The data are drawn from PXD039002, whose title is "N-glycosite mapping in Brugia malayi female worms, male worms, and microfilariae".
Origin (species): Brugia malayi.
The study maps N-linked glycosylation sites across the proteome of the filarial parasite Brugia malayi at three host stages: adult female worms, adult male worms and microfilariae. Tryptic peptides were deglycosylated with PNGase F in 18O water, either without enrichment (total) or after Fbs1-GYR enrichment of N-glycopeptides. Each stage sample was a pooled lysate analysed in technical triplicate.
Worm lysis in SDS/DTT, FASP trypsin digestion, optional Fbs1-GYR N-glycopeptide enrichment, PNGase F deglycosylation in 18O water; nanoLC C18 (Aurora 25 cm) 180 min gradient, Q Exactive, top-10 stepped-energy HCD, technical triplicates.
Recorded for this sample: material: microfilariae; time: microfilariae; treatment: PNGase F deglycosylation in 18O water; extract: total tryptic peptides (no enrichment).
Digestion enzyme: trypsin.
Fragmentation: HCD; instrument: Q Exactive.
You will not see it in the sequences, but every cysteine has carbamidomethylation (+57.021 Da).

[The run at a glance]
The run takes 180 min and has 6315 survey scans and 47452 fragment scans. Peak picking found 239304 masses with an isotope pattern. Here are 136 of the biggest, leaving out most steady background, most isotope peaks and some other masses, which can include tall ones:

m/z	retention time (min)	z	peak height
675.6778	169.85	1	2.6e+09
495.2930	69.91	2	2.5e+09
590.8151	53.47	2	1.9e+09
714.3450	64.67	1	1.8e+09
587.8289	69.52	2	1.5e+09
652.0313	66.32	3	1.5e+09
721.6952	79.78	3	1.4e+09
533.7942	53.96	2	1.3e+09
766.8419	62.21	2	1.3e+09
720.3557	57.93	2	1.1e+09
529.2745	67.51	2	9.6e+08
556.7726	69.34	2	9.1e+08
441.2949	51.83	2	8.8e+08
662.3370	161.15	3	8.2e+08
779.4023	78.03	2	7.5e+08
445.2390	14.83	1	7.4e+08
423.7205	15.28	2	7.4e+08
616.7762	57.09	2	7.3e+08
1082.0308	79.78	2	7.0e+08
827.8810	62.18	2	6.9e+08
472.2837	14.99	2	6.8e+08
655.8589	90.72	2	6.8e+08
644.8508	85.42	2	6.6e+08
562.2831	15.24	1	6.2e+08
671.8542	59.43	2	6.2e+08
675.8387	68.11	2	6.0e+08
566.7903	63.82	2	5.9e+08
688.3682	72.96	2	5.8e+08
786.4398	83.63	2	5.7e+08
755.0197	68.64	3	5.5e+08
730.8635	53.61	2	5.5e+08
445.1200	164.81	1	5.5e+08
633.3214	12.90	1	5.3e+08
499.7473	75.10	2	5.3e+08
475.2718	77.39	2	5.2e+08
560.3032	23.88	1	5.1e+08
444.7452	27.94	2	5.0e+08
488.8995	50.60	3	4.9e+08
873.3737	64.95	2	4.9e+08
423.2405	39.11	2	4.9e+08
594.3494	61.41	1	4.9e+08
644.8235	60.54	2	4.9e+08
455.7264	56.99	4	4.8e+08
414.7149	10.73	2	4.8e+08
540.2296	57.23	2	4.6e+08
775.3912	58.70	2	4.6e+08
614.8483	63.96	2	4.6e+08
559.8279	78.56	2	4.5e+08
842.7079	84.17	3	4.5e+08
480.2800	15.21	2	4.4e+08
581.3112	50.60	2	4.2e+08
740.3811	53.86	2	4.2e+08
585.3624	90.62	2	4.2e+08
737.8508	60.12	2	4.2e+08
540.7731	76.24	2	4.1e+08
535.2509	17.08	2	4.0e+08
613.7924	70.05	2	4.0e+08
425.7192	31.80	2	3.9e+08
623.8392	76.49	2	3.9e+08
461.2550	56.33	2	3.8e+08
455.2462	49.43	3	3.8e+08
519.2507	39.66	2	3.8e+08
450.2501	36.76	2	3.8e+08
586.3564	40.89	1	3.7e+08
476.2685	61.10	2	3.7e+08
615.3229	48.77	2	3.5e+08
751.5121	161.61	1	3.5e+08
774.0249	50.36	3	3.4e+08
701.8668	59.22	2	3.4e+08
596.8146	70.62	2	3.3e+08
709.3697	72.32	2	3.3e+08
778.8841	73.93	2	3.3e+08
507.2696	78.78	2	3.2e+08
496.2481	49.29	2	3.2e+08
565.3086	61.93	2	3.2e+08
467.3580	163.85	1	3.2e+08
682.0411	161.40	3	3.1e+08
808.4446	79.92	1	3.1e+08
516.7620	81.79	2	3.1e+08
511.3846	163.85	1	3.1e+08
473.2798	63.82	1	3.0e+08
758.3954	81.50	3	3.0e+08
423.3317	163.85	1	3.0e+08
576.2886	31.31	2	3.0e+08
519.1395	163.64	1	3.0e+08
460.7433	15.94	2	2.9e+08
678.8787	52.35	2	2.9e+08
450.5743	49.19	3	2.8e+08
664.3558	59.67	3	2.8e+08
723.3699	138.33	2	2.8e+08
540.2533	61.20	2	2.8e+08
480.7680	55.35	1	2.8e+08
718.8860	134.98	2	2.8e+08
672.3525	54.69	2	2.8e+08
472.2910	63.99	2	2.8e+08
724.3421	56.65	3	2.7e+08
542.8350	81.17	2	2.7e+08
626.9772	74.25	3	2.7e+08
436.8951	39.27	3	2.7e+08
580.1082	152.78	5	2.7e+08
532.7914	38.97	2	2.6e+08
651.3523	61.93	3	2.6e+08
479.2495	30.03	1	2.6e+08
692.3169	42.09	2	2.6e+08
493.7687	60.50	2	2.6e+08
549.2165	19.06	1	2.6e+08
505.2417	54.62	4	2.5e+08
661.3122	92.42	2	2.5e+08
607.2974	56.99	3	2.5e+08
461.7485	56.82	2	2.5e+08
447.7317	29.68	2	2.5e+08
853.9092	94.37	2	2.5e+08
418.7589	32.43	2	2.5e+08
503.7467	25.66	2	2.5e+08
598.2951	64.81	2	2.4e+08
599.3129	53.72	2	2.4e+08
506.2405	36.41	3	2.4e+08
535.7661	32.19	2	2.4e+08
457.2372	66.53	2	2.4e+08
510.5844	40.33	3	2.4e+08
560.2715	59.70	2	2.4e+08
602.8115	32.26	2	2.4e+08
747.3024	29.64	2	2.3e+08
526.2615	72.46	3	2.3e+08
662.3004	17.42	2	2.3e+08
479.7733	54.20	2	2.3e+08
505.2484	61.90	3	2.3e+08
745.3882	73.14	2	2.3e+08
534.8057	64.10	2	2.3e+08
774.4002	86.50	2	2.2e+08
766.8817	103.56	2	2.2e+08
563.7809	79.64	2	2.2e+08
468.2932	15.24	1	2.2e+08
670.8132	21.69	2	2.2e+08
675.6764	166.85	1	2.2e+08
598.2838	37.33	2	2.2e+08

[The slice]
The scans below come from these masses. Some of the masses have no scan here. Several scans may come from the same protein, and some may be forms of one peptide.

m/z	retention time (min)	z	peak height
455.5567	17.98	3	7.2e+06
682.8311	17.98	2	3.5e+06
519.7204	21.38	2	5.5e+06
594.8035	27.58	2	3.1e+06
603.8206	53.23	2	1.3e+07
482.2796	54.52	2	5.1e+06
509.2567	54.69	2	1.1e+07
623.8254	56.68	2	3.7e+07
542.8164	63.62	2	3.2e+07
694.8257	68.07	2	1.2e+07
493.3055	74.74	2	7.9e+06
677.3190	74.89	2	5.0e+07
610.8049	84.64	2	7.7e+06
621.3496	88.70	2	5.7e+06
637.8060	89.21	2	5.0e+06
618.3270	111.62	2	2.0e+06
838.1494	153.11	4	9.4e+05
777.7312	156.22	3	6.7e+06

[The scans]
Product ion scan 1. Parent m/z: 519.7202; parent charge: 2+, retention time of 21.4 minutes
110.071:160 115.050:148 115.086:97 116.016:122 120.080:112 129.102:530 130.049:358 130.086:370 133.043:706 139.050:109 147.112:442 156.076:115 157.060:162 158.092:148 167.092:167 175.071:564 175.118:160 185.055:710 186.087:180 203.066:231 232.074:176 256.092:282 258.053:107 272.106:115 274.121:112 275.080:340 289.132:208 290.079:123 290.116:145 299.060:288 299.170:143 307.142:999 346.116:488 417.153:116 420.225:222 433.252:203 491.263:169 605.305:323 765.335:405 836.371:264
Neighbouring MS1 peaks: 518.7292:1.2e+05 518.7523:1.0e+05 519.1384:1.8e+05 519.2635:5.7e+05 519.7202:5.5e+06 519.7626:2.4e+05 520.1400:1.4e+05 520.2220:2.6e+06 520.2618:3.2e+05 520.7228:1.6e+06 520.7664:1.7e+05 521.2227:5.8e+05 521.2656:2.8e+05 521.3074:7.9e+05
Top candidate: DSACNAICK
Est. probability: 0.99
Source protein: Bm2287 (bma-tiar-2, A0A0H5S701)
Identified fragments: 129.102 (y1-H2O); 130.086 (y1-NH3); 133.043 (imm(C(cam))); 147.112 (y1); 158.092 (int(NA-CO)); 175.071 (a2); 185.055 (b2-H2O); 186.087 (int(NA)); 203.066 (b2); 232.074 (int(AC)); 256.092 (b3-H2O); 274.121 (int(IC)); 275.080 (int(CN)); 289.132 (y2-H2O); 290.116 (y2-NH3); 299.170 (int(NAI)); 307.142 (y2); 346.116 (int(ACN)); 417.153 (int(ACNA)); 420.225 (y3); 491.263 (y4); 605.305 (y5); 765.335 (y6); 836.371 (y7)

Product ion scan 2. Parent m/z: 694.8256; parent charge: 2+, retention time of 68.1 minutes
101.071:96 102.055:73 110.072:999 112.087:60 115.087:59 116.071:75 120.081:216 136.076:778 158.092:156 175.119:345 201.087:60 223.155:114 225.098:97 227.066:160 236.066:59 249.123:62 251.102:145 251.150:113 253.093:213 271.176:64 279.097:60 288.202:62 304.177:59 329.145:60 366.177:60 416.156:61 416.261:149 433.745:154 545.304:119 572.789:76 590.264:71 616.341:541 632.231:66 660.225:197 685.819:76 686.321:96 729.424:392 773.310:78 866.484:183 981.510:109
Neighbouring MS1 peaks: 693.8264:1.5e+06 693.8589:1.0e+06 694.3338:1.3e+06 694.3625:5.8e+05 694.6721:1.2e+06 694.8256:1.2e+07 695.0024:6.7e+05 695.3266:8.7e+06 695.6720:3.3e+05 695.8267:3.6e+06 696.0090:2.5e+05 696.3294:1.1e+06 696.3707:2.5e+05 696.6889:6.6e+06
Top candidate: [Acetyl]-SDYDHLAEQLR
Est. probability: 0.99
Source protein: Peptidyl-prolyl cis-trans isomerase (Bma-cyn-11, A0A0I9R348)
Identified fragments: 101.071 (imm(Q)); 102.055 (a1); 110.072 (imm(H)); 112.087 (imm(R-NH3)); 136.076 (imm(Y)); 158.092 (y1-NH3); 175.119 (y1); 201.087 (int(AE)); 223.155 (int(HL-CO)); 225.098 (int(DH-CO)); 227.066 (b2-H2O); 251.102 (int(DY-CO)); 251.150 (int(HL)); 253.093 (int(DH)); 271.176 (y2-NH3); 279.097 (int(DY)); 288.202 (y2); 329.145 (int(AEQ)); 366.177 (int(DHL)); 416.156 (int(YDH)); 416.261 (y3); 433.745 (y7²⁺); 545.304 (y4); 572.789 (y9²⁺); 616.341 (y5); 632.231 (a5); 660.225 (b5); 685.819 (p-H2O²⁺); 686.321 (p-H2O²⁺ 13C); 729.424 (y6); 773.310 (b6); 866.484 (y7); 981.510 (y8)

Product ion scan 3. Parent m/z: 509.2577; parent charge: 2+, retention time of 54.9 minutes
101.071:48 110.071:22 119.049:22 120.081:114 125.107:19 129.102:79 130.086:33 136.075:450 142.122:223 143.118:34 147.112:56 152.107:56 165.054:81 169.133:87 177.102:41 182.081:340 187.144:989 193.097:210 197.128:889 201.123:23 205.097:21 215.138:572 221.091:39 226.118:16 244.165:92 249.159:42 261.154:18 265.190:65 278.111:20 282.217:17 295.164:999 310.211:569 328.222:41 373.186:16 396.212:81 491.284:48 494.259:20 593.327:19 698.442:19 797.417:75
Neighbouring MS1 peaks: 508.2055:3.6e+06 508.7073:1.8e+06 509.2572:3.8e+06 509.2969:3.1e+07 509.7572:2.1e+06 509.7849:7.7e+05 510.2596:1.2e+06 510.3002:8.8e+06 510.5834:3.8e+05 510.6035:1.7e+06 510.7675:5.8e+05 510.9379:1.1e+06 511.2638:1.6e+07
Top candidate: GYGFVSYPK
Est. probability: 0.99
Source protein: Bm2287 (bma-tiar-2, A0A0H5S701)
Identified fragments: 120.081 (imm(F)); 129.102 (y1-H2O); 130.086 (y1-NH3); 136.075 (imm(Y)); 147.112 (y1); 193.097 (a2); 221.091 (b2); 244.165 (y2); 278.111 (b3); 494.259 (y4); 593.327 (y5); 797.417 (y7)

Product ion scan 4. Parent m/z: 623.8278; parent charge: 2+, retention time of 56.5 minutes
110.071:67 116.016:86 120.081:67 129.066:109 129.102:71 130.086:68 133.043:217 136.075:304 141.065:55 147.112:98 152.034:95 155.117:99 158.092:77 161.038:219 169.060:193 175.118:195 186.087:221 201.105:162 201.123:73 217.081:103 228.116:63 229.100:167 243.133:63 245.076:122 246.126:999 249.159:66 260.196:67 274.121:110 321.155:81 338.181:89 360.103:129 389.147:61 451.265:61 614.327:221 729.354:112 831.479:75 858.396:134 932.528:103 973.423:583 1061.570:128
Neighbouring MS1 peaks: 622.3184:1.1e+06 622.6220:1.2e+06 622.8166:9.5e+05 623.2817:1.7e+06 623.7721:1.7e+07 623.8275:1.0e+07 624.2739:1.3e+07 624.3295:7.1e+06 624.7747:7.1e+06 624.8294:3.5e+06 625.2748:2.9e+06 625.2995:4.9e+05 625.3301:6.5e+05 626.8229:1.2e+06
Top candidate: GQETTDIEILK
Est. probability: 0.99
Source protein: Aminopeptidase (bma-pam-1, A0A0H5S2I9)
Identified fragments: 129.102 (y1-H2O); 130.086 (y1-NH3); 147.112 (y1); 158.092 (a2); 169.060 (b2-NH3); 186.087 (b2); 260.196 (y2); 831.479 (y7); 932.528 (y8); 1061.570 (y9)

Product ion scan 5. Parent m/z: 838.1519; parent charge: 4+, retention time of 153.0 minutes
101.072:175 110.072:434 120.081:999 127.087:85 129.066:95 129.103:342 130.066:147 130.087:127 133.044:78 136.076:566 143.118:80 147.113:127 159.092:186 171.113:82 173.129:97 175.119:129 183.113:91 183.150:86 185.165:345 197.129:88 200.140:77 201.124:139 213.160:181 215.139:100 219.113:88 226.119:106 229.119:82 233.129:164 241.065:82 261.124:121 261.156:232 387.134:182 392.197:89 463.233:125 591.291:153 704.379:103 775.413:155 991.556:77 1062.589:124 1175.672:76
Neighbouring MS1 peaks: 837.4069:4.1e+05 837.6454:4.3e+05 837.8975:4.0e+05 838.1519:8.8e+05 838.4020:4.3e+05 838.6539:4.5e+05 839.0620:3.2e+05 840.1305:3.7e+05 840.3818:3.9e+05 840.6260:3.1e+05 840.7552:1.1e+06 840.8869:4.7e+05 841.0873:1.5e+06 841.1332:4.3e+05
Top candidate: VIFDGTNDPYAFVEFADHYTAAQALQAMNK picked at isotope +2
Est. probability: 0.85
Source protein: Bm2287 (bma-tiar-2, A0A0H5S701)
Identified fragments: 101.072 (imm(Q)); 110.072 (imm(H)); 120.081 (imm(F)); 129.103 (y1-H2O); 130.087 (y1-NH3); 136.076 (imm(Y)); 147.113 (y1); 185.165 (a2); 201.124 (int(VE-CO)); 213.160 (b2); 219.113 (int(AF)); 229.119 (int(VE)); 233.129 (int(PY-CO)); 261.124 (int(PY)); 261.156 (y2); 392.197 (y3); 463.233 (y4); 591.291 (y5); 704.379 (y6); 775.413 (y7)

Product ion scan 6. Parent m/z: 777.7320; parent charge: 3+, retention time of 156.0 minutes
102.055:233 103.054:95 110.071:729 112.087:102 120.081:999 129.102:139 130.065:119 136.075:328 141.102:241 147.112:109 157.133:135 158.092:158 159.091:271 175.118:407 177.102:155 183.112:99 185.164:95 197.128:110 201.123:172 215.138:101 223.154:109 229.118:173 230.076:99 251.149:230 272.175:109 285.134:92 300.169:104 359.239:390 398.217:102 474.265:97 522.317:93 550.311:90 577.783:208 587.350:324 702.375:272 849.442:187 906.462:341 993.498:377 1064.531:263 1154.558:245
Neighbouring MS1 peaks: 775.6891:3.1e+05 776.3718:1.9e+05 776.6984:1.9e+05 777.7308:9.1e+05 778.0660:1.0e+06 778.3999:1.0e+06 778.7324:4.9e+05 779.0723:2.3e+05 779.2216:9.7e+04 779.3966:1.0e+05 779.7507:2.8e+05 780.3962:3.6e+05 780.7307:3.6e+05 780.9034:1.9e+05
Top candidate: IWLHFVNDELASGFDLDALR
Est. probability: 0.99
Source protein: Aminopeptidase (bma-pam-1, A0A0H5S2I9)
Identified fragments: 102.055 (imm(E)); 110.071 (imm(H)); 112.087 (imm(R-NH3)); 120.081 (imm(F)); 158.092 (y1-NH3); 159.091 (imm(W)); 175.118 (y1); 201.123 (int(DL-CO)); 223.154 (int(LH-CO)); 229.118 (int(DL)); 230.076 (int(ND)); 251.149 (int(LH)); 272.175 (a2); 285.134 (int(HF)); 300.169 (b2); 359.239 (y3); 398.217 (int(LHF)); 474.265 (y4); 522.317 (a4); 550.311 (b4); 577.783 (b9²⁺); 587.350 (y5); 702.375 (y6); 849.442 (y7); 906.462 (y8); 993.498 (y9); 1064.531 (y10); 1154.558 (b9)

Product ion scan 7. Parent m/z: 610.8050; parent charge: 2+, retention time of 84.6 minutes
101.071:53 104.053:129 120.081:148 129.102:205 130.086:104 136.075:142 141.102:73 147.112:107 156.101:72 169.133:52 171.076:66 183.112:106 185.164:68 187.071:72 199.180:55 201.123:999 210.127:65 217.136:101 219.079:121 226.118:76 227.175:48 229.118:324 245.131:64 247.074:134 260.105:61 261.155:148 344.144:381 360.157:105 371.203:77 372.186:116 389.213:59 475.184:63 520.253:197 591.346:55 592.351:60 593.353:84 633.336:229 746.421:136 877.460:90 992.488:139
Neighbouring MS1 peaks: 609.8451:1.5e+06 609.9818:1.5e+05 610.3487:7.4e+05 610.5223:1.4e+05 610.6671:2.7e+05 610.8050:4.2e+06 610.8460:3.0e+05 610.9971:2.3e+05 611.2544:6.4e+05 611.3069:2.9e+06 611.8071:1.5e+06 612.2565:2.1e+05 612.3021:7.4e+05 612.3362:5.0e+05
Top candidate: DLDMLLMQNK
Est. probability: 0.99
Source protein: 60S ribosomal protein L32 (Bma-rpl-32, A0A4E9FTE9)
Identified fragments: 101.071 (imm(Q)); 104.053 (imm(M)); 129.102 (y1-H2O); 130.086 (y1-NH3); 147.112 (y1); 199.180 (int(LL-CO)); 201.123 (a2); 217.136 (int(ML-CO)); 219.079 (int(DM-CO)); 227.175 (int(LL)); 229.118 (b2); 245.131 (int(ML)); 247.074 (int(DM)); 260.105 (int(MQ)); 261.155 (y2); 344.144 (b3); 360.157 (int(LDM)); 371.203 (y3-H2O); 372.186 (y3-NH3); 389.213 (y3); 475.184 (b4); 520.253 (y4); 633.336 (y5); 746.421 (y6); 877.460 (y7); 992.488 (y8)

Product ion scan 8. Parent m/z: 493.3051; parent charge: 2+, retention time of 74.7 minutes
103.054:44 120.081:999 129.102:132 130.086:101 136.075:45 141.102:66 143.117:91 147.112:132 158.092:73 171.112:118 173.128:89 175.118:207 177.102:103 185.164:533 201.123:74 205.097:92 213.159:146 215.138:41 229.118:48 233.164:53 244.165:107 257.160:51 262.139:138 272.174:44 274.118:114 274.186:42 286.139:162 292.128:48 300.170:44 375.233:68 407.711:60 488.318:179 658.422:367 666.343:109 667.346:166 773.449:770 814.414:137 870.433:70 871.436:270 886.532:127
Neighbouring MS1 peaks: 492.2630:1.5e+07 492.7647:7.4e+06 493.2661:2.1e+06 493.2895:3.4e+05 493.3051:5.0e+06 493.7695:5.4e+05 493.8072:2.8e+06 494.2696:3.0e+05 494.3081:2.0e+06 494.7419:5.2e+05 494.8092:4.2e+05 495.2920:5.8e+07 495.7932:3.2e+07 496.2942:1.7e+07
Top candidate: VLDGLLTVR
Est. probability: 0.99
Source protein: Peptidyl-prolyl cis-trans isomerase (Bma-cyn-11, A0A0I9R348)
Identified fragments: 143.117 (int(GL-CO)); 158.092 (y1-NH3); 171.112 (int(GL)); 173.128 (int(TV-CO)); 175.118 (y1); 185.164 (a2); 201.123 (int(TV)); 213.159 (b2); 215.138 (int(LT)); 229.118 (int(LD)); 257.160 (y2-NH3); 274.186 (y2); 286.139 (int(LDG)); 375.233 (y3); 488.318 (y4); 658.422 (y6); 773.449 (y7); 886.532 (y8)

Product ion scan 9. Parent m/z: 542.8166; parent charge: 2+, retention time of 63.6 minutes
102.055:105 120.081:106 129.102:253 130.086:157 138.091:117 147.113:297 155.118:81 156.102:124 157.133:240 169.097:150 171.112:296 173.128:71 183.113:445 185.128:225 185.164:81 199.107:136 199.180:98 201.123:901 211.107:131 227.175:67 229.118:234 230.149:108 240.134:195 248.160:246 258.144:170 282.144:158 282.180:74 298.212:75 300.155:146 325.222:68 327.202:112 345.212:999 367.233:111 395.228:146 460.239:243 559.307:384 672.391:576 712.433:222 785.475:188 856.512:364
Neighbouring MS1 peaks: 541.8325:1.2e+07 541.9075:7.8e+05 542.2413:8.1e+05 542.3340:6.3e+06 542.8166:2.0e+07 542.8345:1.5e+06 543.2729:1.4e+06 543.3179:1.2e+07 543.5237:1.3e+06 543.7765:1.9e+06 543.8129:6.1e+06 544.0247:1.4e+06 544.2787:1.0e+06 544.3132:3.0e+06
Top candidate: EVALLVDPTK
Est. probability: 0.99
Source protein: Aminopeptidase (bma-pam-1, A0A0H5S2I9)
Identified fragments: 102.055 (a1); 129.102 (y1-H2O); 130.086 (y1-NH3); 147.113 (y1); 157.133 (int(AL-CO)); 171.112 (int(VA)); 185.128 (int(AL)); 199.107 (int(PT)); 199.180 (int(LL-CO)); 201.123 (a2); 211.107 (b2-H2O); 227.175 (int(LL)); 229.118 (b2); 230.149 (y2-H2O); 248.160 (y2); 282.144 (b3-H2O); 298.212 (int(ALL)); 300.155 (b3); 327.202 (y3-H2O); 345.212 (y3); 395.228 (b4-H2O); 460.239 (y4); 559.307 (y5); 672.391 (y6); 785.475 (y7); 856.512 (y8)

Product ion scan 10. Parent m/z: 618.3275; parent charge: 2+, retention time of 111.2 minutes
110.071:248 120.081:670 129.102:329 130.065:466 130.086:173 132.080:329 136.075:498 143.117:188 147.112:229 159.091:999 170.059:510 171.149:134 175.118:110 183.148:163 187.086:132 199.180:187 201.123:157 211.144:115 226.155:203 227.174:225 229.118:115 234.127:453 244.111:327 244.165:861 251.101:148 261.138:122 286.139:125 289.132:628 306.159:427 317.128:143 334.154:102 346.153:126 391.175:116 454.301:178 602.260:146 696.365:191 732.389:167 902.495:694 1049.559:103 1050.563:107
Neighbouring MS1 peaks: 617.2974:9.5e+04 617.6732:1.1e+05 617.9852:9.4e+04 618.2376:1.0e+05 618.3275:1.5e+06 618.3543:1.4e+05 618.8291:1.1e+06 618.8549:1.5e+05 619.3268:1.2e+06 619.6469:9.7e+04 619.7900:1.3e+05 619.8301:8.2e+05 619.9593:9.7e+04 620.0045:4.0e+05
Top candidate: WFGIDYPLPK
Est. probability: 0.99
Source protein: Aminopeptidase (bma-pam-1, A0A0H5S2I9)
Identified fragments: 120.081 (imm(F)); 129.102 (y1-H2O); 130.086 (y1-NH3); 136.075 (imm(Y)); 147.112 (y1); 159.091 (imm(W)); 183.148 (int(PL-CO)); 201.123 (int(ID-CO)); 211.144 (int(PL)); 226.155 (y2-H2O); 229.118 (int(ID)); 244.165 (y2); 286.139 (int(GID)); 306.159 (a2); 334.154 (b2); 391.175 (b3); 454.301 (y4); 732.389 (y6); 902.495 (y8); 1049.559 (y9); 1050.563 (y9 13C)

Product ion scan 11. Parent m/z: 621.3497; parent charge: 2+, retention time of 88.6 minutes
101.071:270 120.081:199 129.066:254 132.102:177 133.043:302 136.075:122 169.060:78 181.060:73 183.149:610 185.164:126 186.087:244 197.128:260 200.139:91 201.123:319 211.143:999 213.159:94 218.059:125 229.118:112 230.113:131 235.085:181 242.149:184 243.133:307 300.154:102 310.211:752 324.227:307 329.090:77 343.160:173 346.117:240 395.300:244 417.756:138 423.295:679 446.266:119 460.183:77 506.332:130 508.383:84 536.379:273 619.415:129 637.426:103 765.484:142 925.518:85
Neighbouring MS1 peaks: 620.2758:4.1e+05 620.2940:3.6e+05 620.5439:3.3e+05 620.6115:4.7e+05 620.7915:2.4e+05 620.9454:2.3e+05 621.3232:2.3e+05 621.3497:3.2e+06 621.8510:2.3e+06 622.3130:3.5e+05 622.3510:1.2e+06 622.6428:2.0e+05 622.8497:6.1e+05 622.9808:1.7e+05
Top candidate: IPIVITQCGQL
Est. probability: 0.99
Source protein: Peptidyl-prolyl cis-trans isomerase (Bma-cyn-11, A0A0I9R348)
Identified fragments: 101.071 (imm(Q)); 132.102 (y1); 133.043 (imm(C(cam))); 183.149 (a2); 185.164 (int(IV-CO)); 186.087 (int(GQ)); 211.143 (b2); 213.159 (int(IV)); 218.059 (int(CG)); 230.113 (int(TQ)); 242.149 (y2-H2O); 243.133 (y2-NH3); 300.154 (y3-NH3); 310.211 (int(PIV)); 324.227 (b3); 346.117 (int(QCG)); 395.300 (a4); 423.295 (b4); 460.183 (y4-NH3); 508.383 (a5); 536.379 (b5); 619.415 (b6-H2O); 637.426 (b6); 765.484 (b7); 925.518 (b8)

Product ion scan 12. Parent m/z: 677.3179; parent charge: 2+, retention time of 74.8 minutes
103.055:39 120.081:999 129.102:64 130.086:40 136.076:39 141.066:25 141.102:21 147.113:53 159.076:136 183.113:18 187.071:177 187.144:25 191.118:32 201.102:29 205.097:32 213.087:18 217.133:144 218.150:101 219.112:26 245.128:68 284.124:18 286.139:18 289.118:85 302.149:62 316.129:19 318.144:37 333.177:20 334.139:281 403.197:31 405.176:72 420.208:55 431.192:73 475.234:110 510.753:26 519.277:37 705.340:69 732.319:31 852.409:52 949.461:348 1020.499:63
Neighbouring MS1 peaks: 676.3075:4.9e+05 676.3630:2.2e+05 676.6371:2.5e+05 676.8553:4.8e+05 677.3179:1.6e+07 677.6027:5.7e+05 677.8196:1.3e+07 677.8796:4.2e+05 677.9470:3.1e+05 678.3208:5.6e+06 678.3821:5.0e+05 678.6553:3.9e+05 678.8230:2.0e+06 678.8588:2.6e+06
Top candidate: DAFAPFGEVSDAK
Est. probability: 0.99
Source protein: Bm2287 (bma-tiar-2, A0A0H5S701)
Identified fragments: 120.081 (imm(F)); 129.102 (y1-H2O); 130.086 (y1-NH3); 147.113 (y1); 159.076 (a2); 187.071 (b2); 191.118 (int(AF-CO)); 205.097 (int(FG)); 217.133 (int(PF-CO)); 218.150 (y2); 219.112 (int(AF)); 245.128 (int(PF)); 286.139 (int(GEV)); 302.149 (int(PFG)); 316.129 (b3-H2O); 333.177 (y3); 334.139 (b3); 405.176 (b4); 420.208 (y4); 431.192 (int(PFGE)); 475.234 (y9²⁺); 510.753 (y10²⁺); 519.277 (y5); 705.340 (y7); 852.409 (y8); 949.461 (y9); 1020.499 (y10)

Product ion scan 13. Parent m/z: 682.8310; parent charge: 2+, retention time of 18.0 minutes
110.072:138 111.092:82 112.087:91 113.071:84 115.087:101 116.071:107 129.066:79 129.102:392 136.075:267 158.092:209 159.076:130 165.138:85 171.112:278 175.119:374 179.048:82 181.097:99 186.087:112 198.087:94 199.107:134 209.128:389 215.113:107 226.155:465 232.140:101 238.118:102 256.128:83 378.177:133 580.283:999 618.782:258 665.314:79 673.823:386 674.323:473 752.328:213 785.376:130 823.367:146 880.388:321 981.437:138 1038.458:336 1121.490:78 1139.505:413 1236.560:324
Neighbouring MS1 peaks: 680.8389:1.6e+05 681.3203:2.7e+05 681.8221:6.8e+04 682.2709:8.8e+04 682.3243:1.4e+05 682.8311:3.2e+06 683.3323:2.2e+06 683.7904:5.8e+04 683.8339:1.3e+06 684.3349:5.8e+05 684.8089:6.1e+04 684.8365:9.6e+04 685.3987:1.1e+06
Top candidate: KPTGTGAGDGQYGR
Est. probability: 0.99
Source protein: Bm2287 (bma-tiar-2, A0A0H5S701)
Identified fragments: 112.087 (imm(R-NH3)); 129.066 (int(GA)); 136.075 (imm(Y)); 158.092 (y1-NH3); 159.076 (int(TG)); 171.112 (int(PT-CO)); 175.119 (y1); 181.097 (int(PT-H2O)); 186.087 (int(GQ)); 199.107 (int(PT)); 209.128 (b2-NH3); 215.113 (y2-NH3); 226.155 (b2); 232.140 (y2); 238.118 (int(PTG-H2O)); 256.128 (int(PTG)); 378.177 (y3-NH3); 580.283 (y5); 618.782 (y13²⁺); 673.823 (p-H2O²⁺); 674.323 (p-NH3²⁺); 752.328 (y7); 785.376 (b9); 823.367 (y8); 880.388 (y9); 981.437 (y10); 1038.458 (y11); 1121.490 (y12-H2O); 1139.505 (y12); 1236.560 (y13)

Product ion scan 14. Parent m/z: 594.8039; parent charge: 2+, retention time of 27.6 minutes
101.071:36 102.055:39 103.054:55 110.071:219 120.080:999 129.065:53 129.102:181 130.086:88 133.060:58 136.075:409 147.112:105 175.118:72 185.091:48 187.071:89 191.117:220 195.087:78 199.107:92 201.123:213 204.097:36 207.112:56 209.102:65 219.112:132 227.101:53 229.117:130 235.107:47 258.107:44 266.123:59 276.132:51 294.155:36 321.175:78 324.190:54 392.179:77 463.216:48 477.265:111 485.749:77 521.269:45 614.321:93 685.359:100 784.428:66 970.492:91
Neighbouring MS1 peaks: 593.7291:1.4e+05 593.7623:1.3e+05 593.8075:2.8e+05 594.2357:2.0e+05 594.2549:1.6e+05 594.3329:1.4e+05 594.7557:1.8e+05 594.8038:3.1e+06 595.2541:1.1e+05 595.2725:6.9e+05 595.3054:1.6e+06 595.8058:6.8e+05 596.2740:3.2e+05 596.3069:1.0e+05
Top candidate: FAGEVAHGVSSK
Est. probability: 0.99
Source protein: 60S ribosomal protein L32 (Bma-rpl-32, A0A4E9FTE9)
Identified fragments: 101.071 (int(AG-CO)); 102.055 (imm(E)); 110.071 (imm(H)); 120.080 (imm(F)); 129.065 (int(AG)); 129.102 (y1-H2O); 130.086 (y1-NH3); 147.112 (y1); 187.071 (int(GE)); 191.117 (a2); 195.087 (int(HG)); 201.123 (int(EV-CO)); 209.102 (int(AH)); 219.112 (b2); 229.117 (int(EV)); 258.107 (int(AGE)); 266.123 (int(AHG)); 276.132 (b3); 294.155 (int(HGV)); 321.175 (y3); 477.265 (y5); 485.749 (y10²⁺); 521.269 (y11²⁺); 614.321 (y6); 685.359 (y7); 784.428 (y8); 970.492 (y10)

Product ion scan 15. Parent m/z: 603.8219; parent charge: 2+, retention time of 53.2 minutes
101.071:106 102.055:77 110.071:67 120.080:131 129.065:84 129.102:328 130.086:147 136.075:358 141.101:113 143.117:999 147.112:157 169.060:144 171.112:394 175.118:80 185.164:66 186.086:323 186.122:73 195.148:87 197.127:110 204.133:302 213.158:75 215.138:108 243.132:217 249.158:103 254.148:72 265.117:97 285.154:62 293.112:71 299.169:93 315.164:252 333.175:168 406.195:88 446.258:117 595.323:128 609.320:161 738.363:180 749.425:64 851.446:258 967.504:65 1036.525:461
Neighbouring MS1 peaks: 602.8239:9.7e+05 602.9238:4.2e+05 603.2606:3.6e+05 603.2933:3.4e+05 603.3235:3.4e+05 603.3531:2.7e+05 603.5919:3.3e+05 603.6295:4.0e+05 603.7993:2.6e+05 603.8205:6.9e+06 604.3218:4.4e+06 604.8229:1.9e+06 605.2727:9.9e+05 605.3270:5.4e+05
Top candidate: AVGQLEYIEGK
Est. probability: 0.99
Source protein: Aminopeptidase (bma-pam-1, A0A0H5S2I9)
Identified fragments: 101.071 (imm(Q)); 102.055 (imm(E)); 129.102 (y1-H2O); 130.086 (y1-NH3); 136.075 (imm(Y)); 143.117 (a2); 147.112 (y1); 171.112 (b2); 186.086 (int(GQ)); 186.122 (y2-H2O); 204.133 (y2); 215.138 (int(LE-CO)); 243.132 (int(LE)); 265.117 (int(EY-CO)); 285.154 (int(VGQ)); 293.112 (int(EY)); 299.169 (int(GQL)); 315.164 (y3-H2O); 333.175 (y3); 406.195 (int(LEY)); 446.258 (y4); 609.320 (y5); 738.363 (y6); 851.446 (y7); 1036.525 (y9)

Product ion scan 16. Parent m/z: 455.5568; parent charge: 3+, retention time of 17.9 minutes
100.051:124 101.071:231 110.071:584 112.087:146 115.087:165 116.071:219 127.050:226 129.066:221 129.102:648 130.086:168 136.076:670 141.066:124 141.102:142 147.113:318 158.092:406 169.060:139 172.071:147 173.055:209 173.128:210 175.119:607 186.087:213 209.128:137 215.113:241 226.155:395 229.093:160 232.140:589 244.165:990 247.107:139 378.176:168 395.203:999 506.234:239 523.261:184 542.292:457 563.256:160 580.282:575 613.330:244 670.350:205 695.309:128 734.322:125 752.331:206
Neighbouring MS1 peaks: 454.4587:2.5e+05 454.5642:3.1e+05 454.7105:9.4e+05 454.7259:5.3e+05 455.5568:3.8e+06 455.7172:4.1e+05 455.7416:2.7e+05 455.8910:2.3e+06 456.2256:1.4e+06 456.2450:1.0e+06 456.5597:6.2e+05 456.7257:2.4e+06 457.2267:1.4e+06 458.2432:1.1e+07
Same neutral mass as scan 13, at another charge and at about the same time. Recurring here: scan 13's b2, y1, y2, y5 and y7.
Top candidate: KPTGTGAGDGQYGR
Est. probability: 0.99
Source protein: Bm2287 (bma-tiar-2, A0A0H5S701)
Identified fragments: 101.071 (imm(Q)); 112.087 (imm(R-NH3)); 129.066 (int(GA)); 136.076 (imm(Y)); 158.092 (y1-NH3); 173.055 (int(GD)); 175.119 (y1); 186.087 (int(GQ)); 209.128 (b2-NH3); 215.113 (y2-NH3); 226.155 (b2); 232.140 (y2); 378.176 (y3-NH3); 395.203 (y3); 506.234 (y4-NH3); 523.261 (y4); 542.292 (b6); 563.256 (y5-NH3); 580.282 (y5); 613.330 (b7); 670.350 (b8); 695.309 (y6); 734.322 (y7-H2O); 752.331 (y7)

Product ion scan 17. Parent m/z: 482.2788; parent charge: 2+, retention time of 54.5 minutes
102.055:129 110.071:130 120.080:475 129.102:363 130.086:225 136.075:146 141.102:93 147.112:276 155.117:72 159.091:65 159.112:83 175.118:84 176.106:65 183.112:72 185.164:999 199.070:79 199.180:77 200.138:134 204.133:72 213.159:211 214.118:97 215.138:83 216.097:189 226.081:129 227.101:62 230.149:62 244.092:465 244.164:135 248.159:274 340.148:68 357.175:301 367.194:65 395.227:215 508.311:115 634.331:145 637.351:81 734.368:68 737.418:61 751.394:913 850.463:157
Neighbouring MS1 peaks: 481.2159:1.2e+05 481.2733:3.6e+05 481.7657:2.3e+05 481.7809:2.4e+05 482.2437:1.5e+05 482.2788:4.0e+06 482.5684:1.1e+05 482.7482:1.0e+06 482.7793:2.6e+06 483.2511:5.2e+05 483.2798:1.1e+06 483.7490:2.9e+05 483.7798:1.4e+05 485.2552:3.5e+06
Top candidate: LVNELFTK
Est. probability: 0.99
Source protein: Bm4523, isoform j (Bm4523, A0A1P6C1K5)
Identified fragments: 102.055 (imm(E)); 120.080 (imm(F)); 129.102 (y1-H2O); 130.086 (y1-NH3); 147.112 (y1); 185.164 (a2); 213.159 (b2); 214.118 (int(VN)); 216.097 (int(NE-CO)); 226.081 (int(NE-H2O)); 230.149 (y2-H2O); 244.092 (int(NE)); 248.159 (y2); 357.175 (int(NEL)); 367.194 (y6-H2O²⁺); 395.227 (y3); 508.311 (y4); 637.351 (y5); 734.368 (y6-NH3); 751.394 (y6); 850.463 (y7)

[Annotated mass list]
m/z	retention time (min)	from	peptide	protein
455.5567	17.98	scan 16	KPTGTGAGDGQYGR	bma-tiar-2
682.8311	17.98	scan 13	KPTGTGAGDGQYGR	bma-tiar-2
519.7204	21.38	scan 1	DSACNAICK	bma-tiar-2
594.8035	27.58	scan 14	FAGEVAHGVSSK	Bma-rpl-32
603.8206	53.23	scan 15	AVGQLEYIEGK	bma-pam-1
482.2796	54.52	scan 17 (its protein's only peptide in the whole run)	LVNELFTK	Bm4523, isoform j (A0A1P6C1K5) (rests on one peptide)
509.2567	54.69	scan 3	GYGFVSYPK	bma-tiar-2
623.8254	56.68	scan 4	GQETTDIEILK	bma-pam-1
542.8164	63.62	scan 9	EVALLVDPTK	bma-pam-1
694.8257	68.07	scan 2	[Acetyl]-SDYDHLAEQLR	Bma-cyn-11
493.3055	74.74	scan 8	VLDGLLTVR	Bma-cyn-11
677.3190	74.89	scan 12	DAFAPFGEVSDAK	bma-tiar-2
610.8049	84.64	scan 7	DLDMLLMQNK	Bma-rpl-32
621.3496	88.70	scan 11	IPIVITQCGQL	Bma-cyn-11
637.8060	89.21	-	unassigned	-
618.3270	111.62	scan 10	WFGIDYPLPK	bma-pam-1
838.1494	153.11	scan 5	VIFDGTNDPYAFVEFADHYTAAQALQAMNK picked at isotope +2	bma-tiar-2
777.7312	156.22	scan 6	IWLHFVNDELASGFDLDALR	bma-pam-1

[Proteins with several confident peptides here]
- Scans 1, 3, 5, 12, 13 and 16: 5 peptides of Bm2287 (bma-tiar-2, A0A0H5S701). These scans cover residues 138-167, 213-225, 237-245, 274-287 and 350-358 of its 454 residues.
- Scans 2, 8 and 11: 3 peptides of Peptidyl-prolyl cis-trans isomerase (Bma-cyn-11, A0A0I9R348). These scans cover residues 11-21, 159-167 and 182-192 of its 192 residues.
- Scans 4, 6, 9, 10 and 15: 5 peptides of Aminopeptidase (bma-pam-1, A0A0H5S2I9). These scans cover residues 65-75, 233-243, 279-288, 312-321 and 379-398 of its 905 residues.
- Scans 7 and 14: 2 peptides of 60S ribosomal protein L32 (Bma-rpl-32, A0A4E9FTE9). These scans cover residues 129-138 and 140-151 of its 180 residues.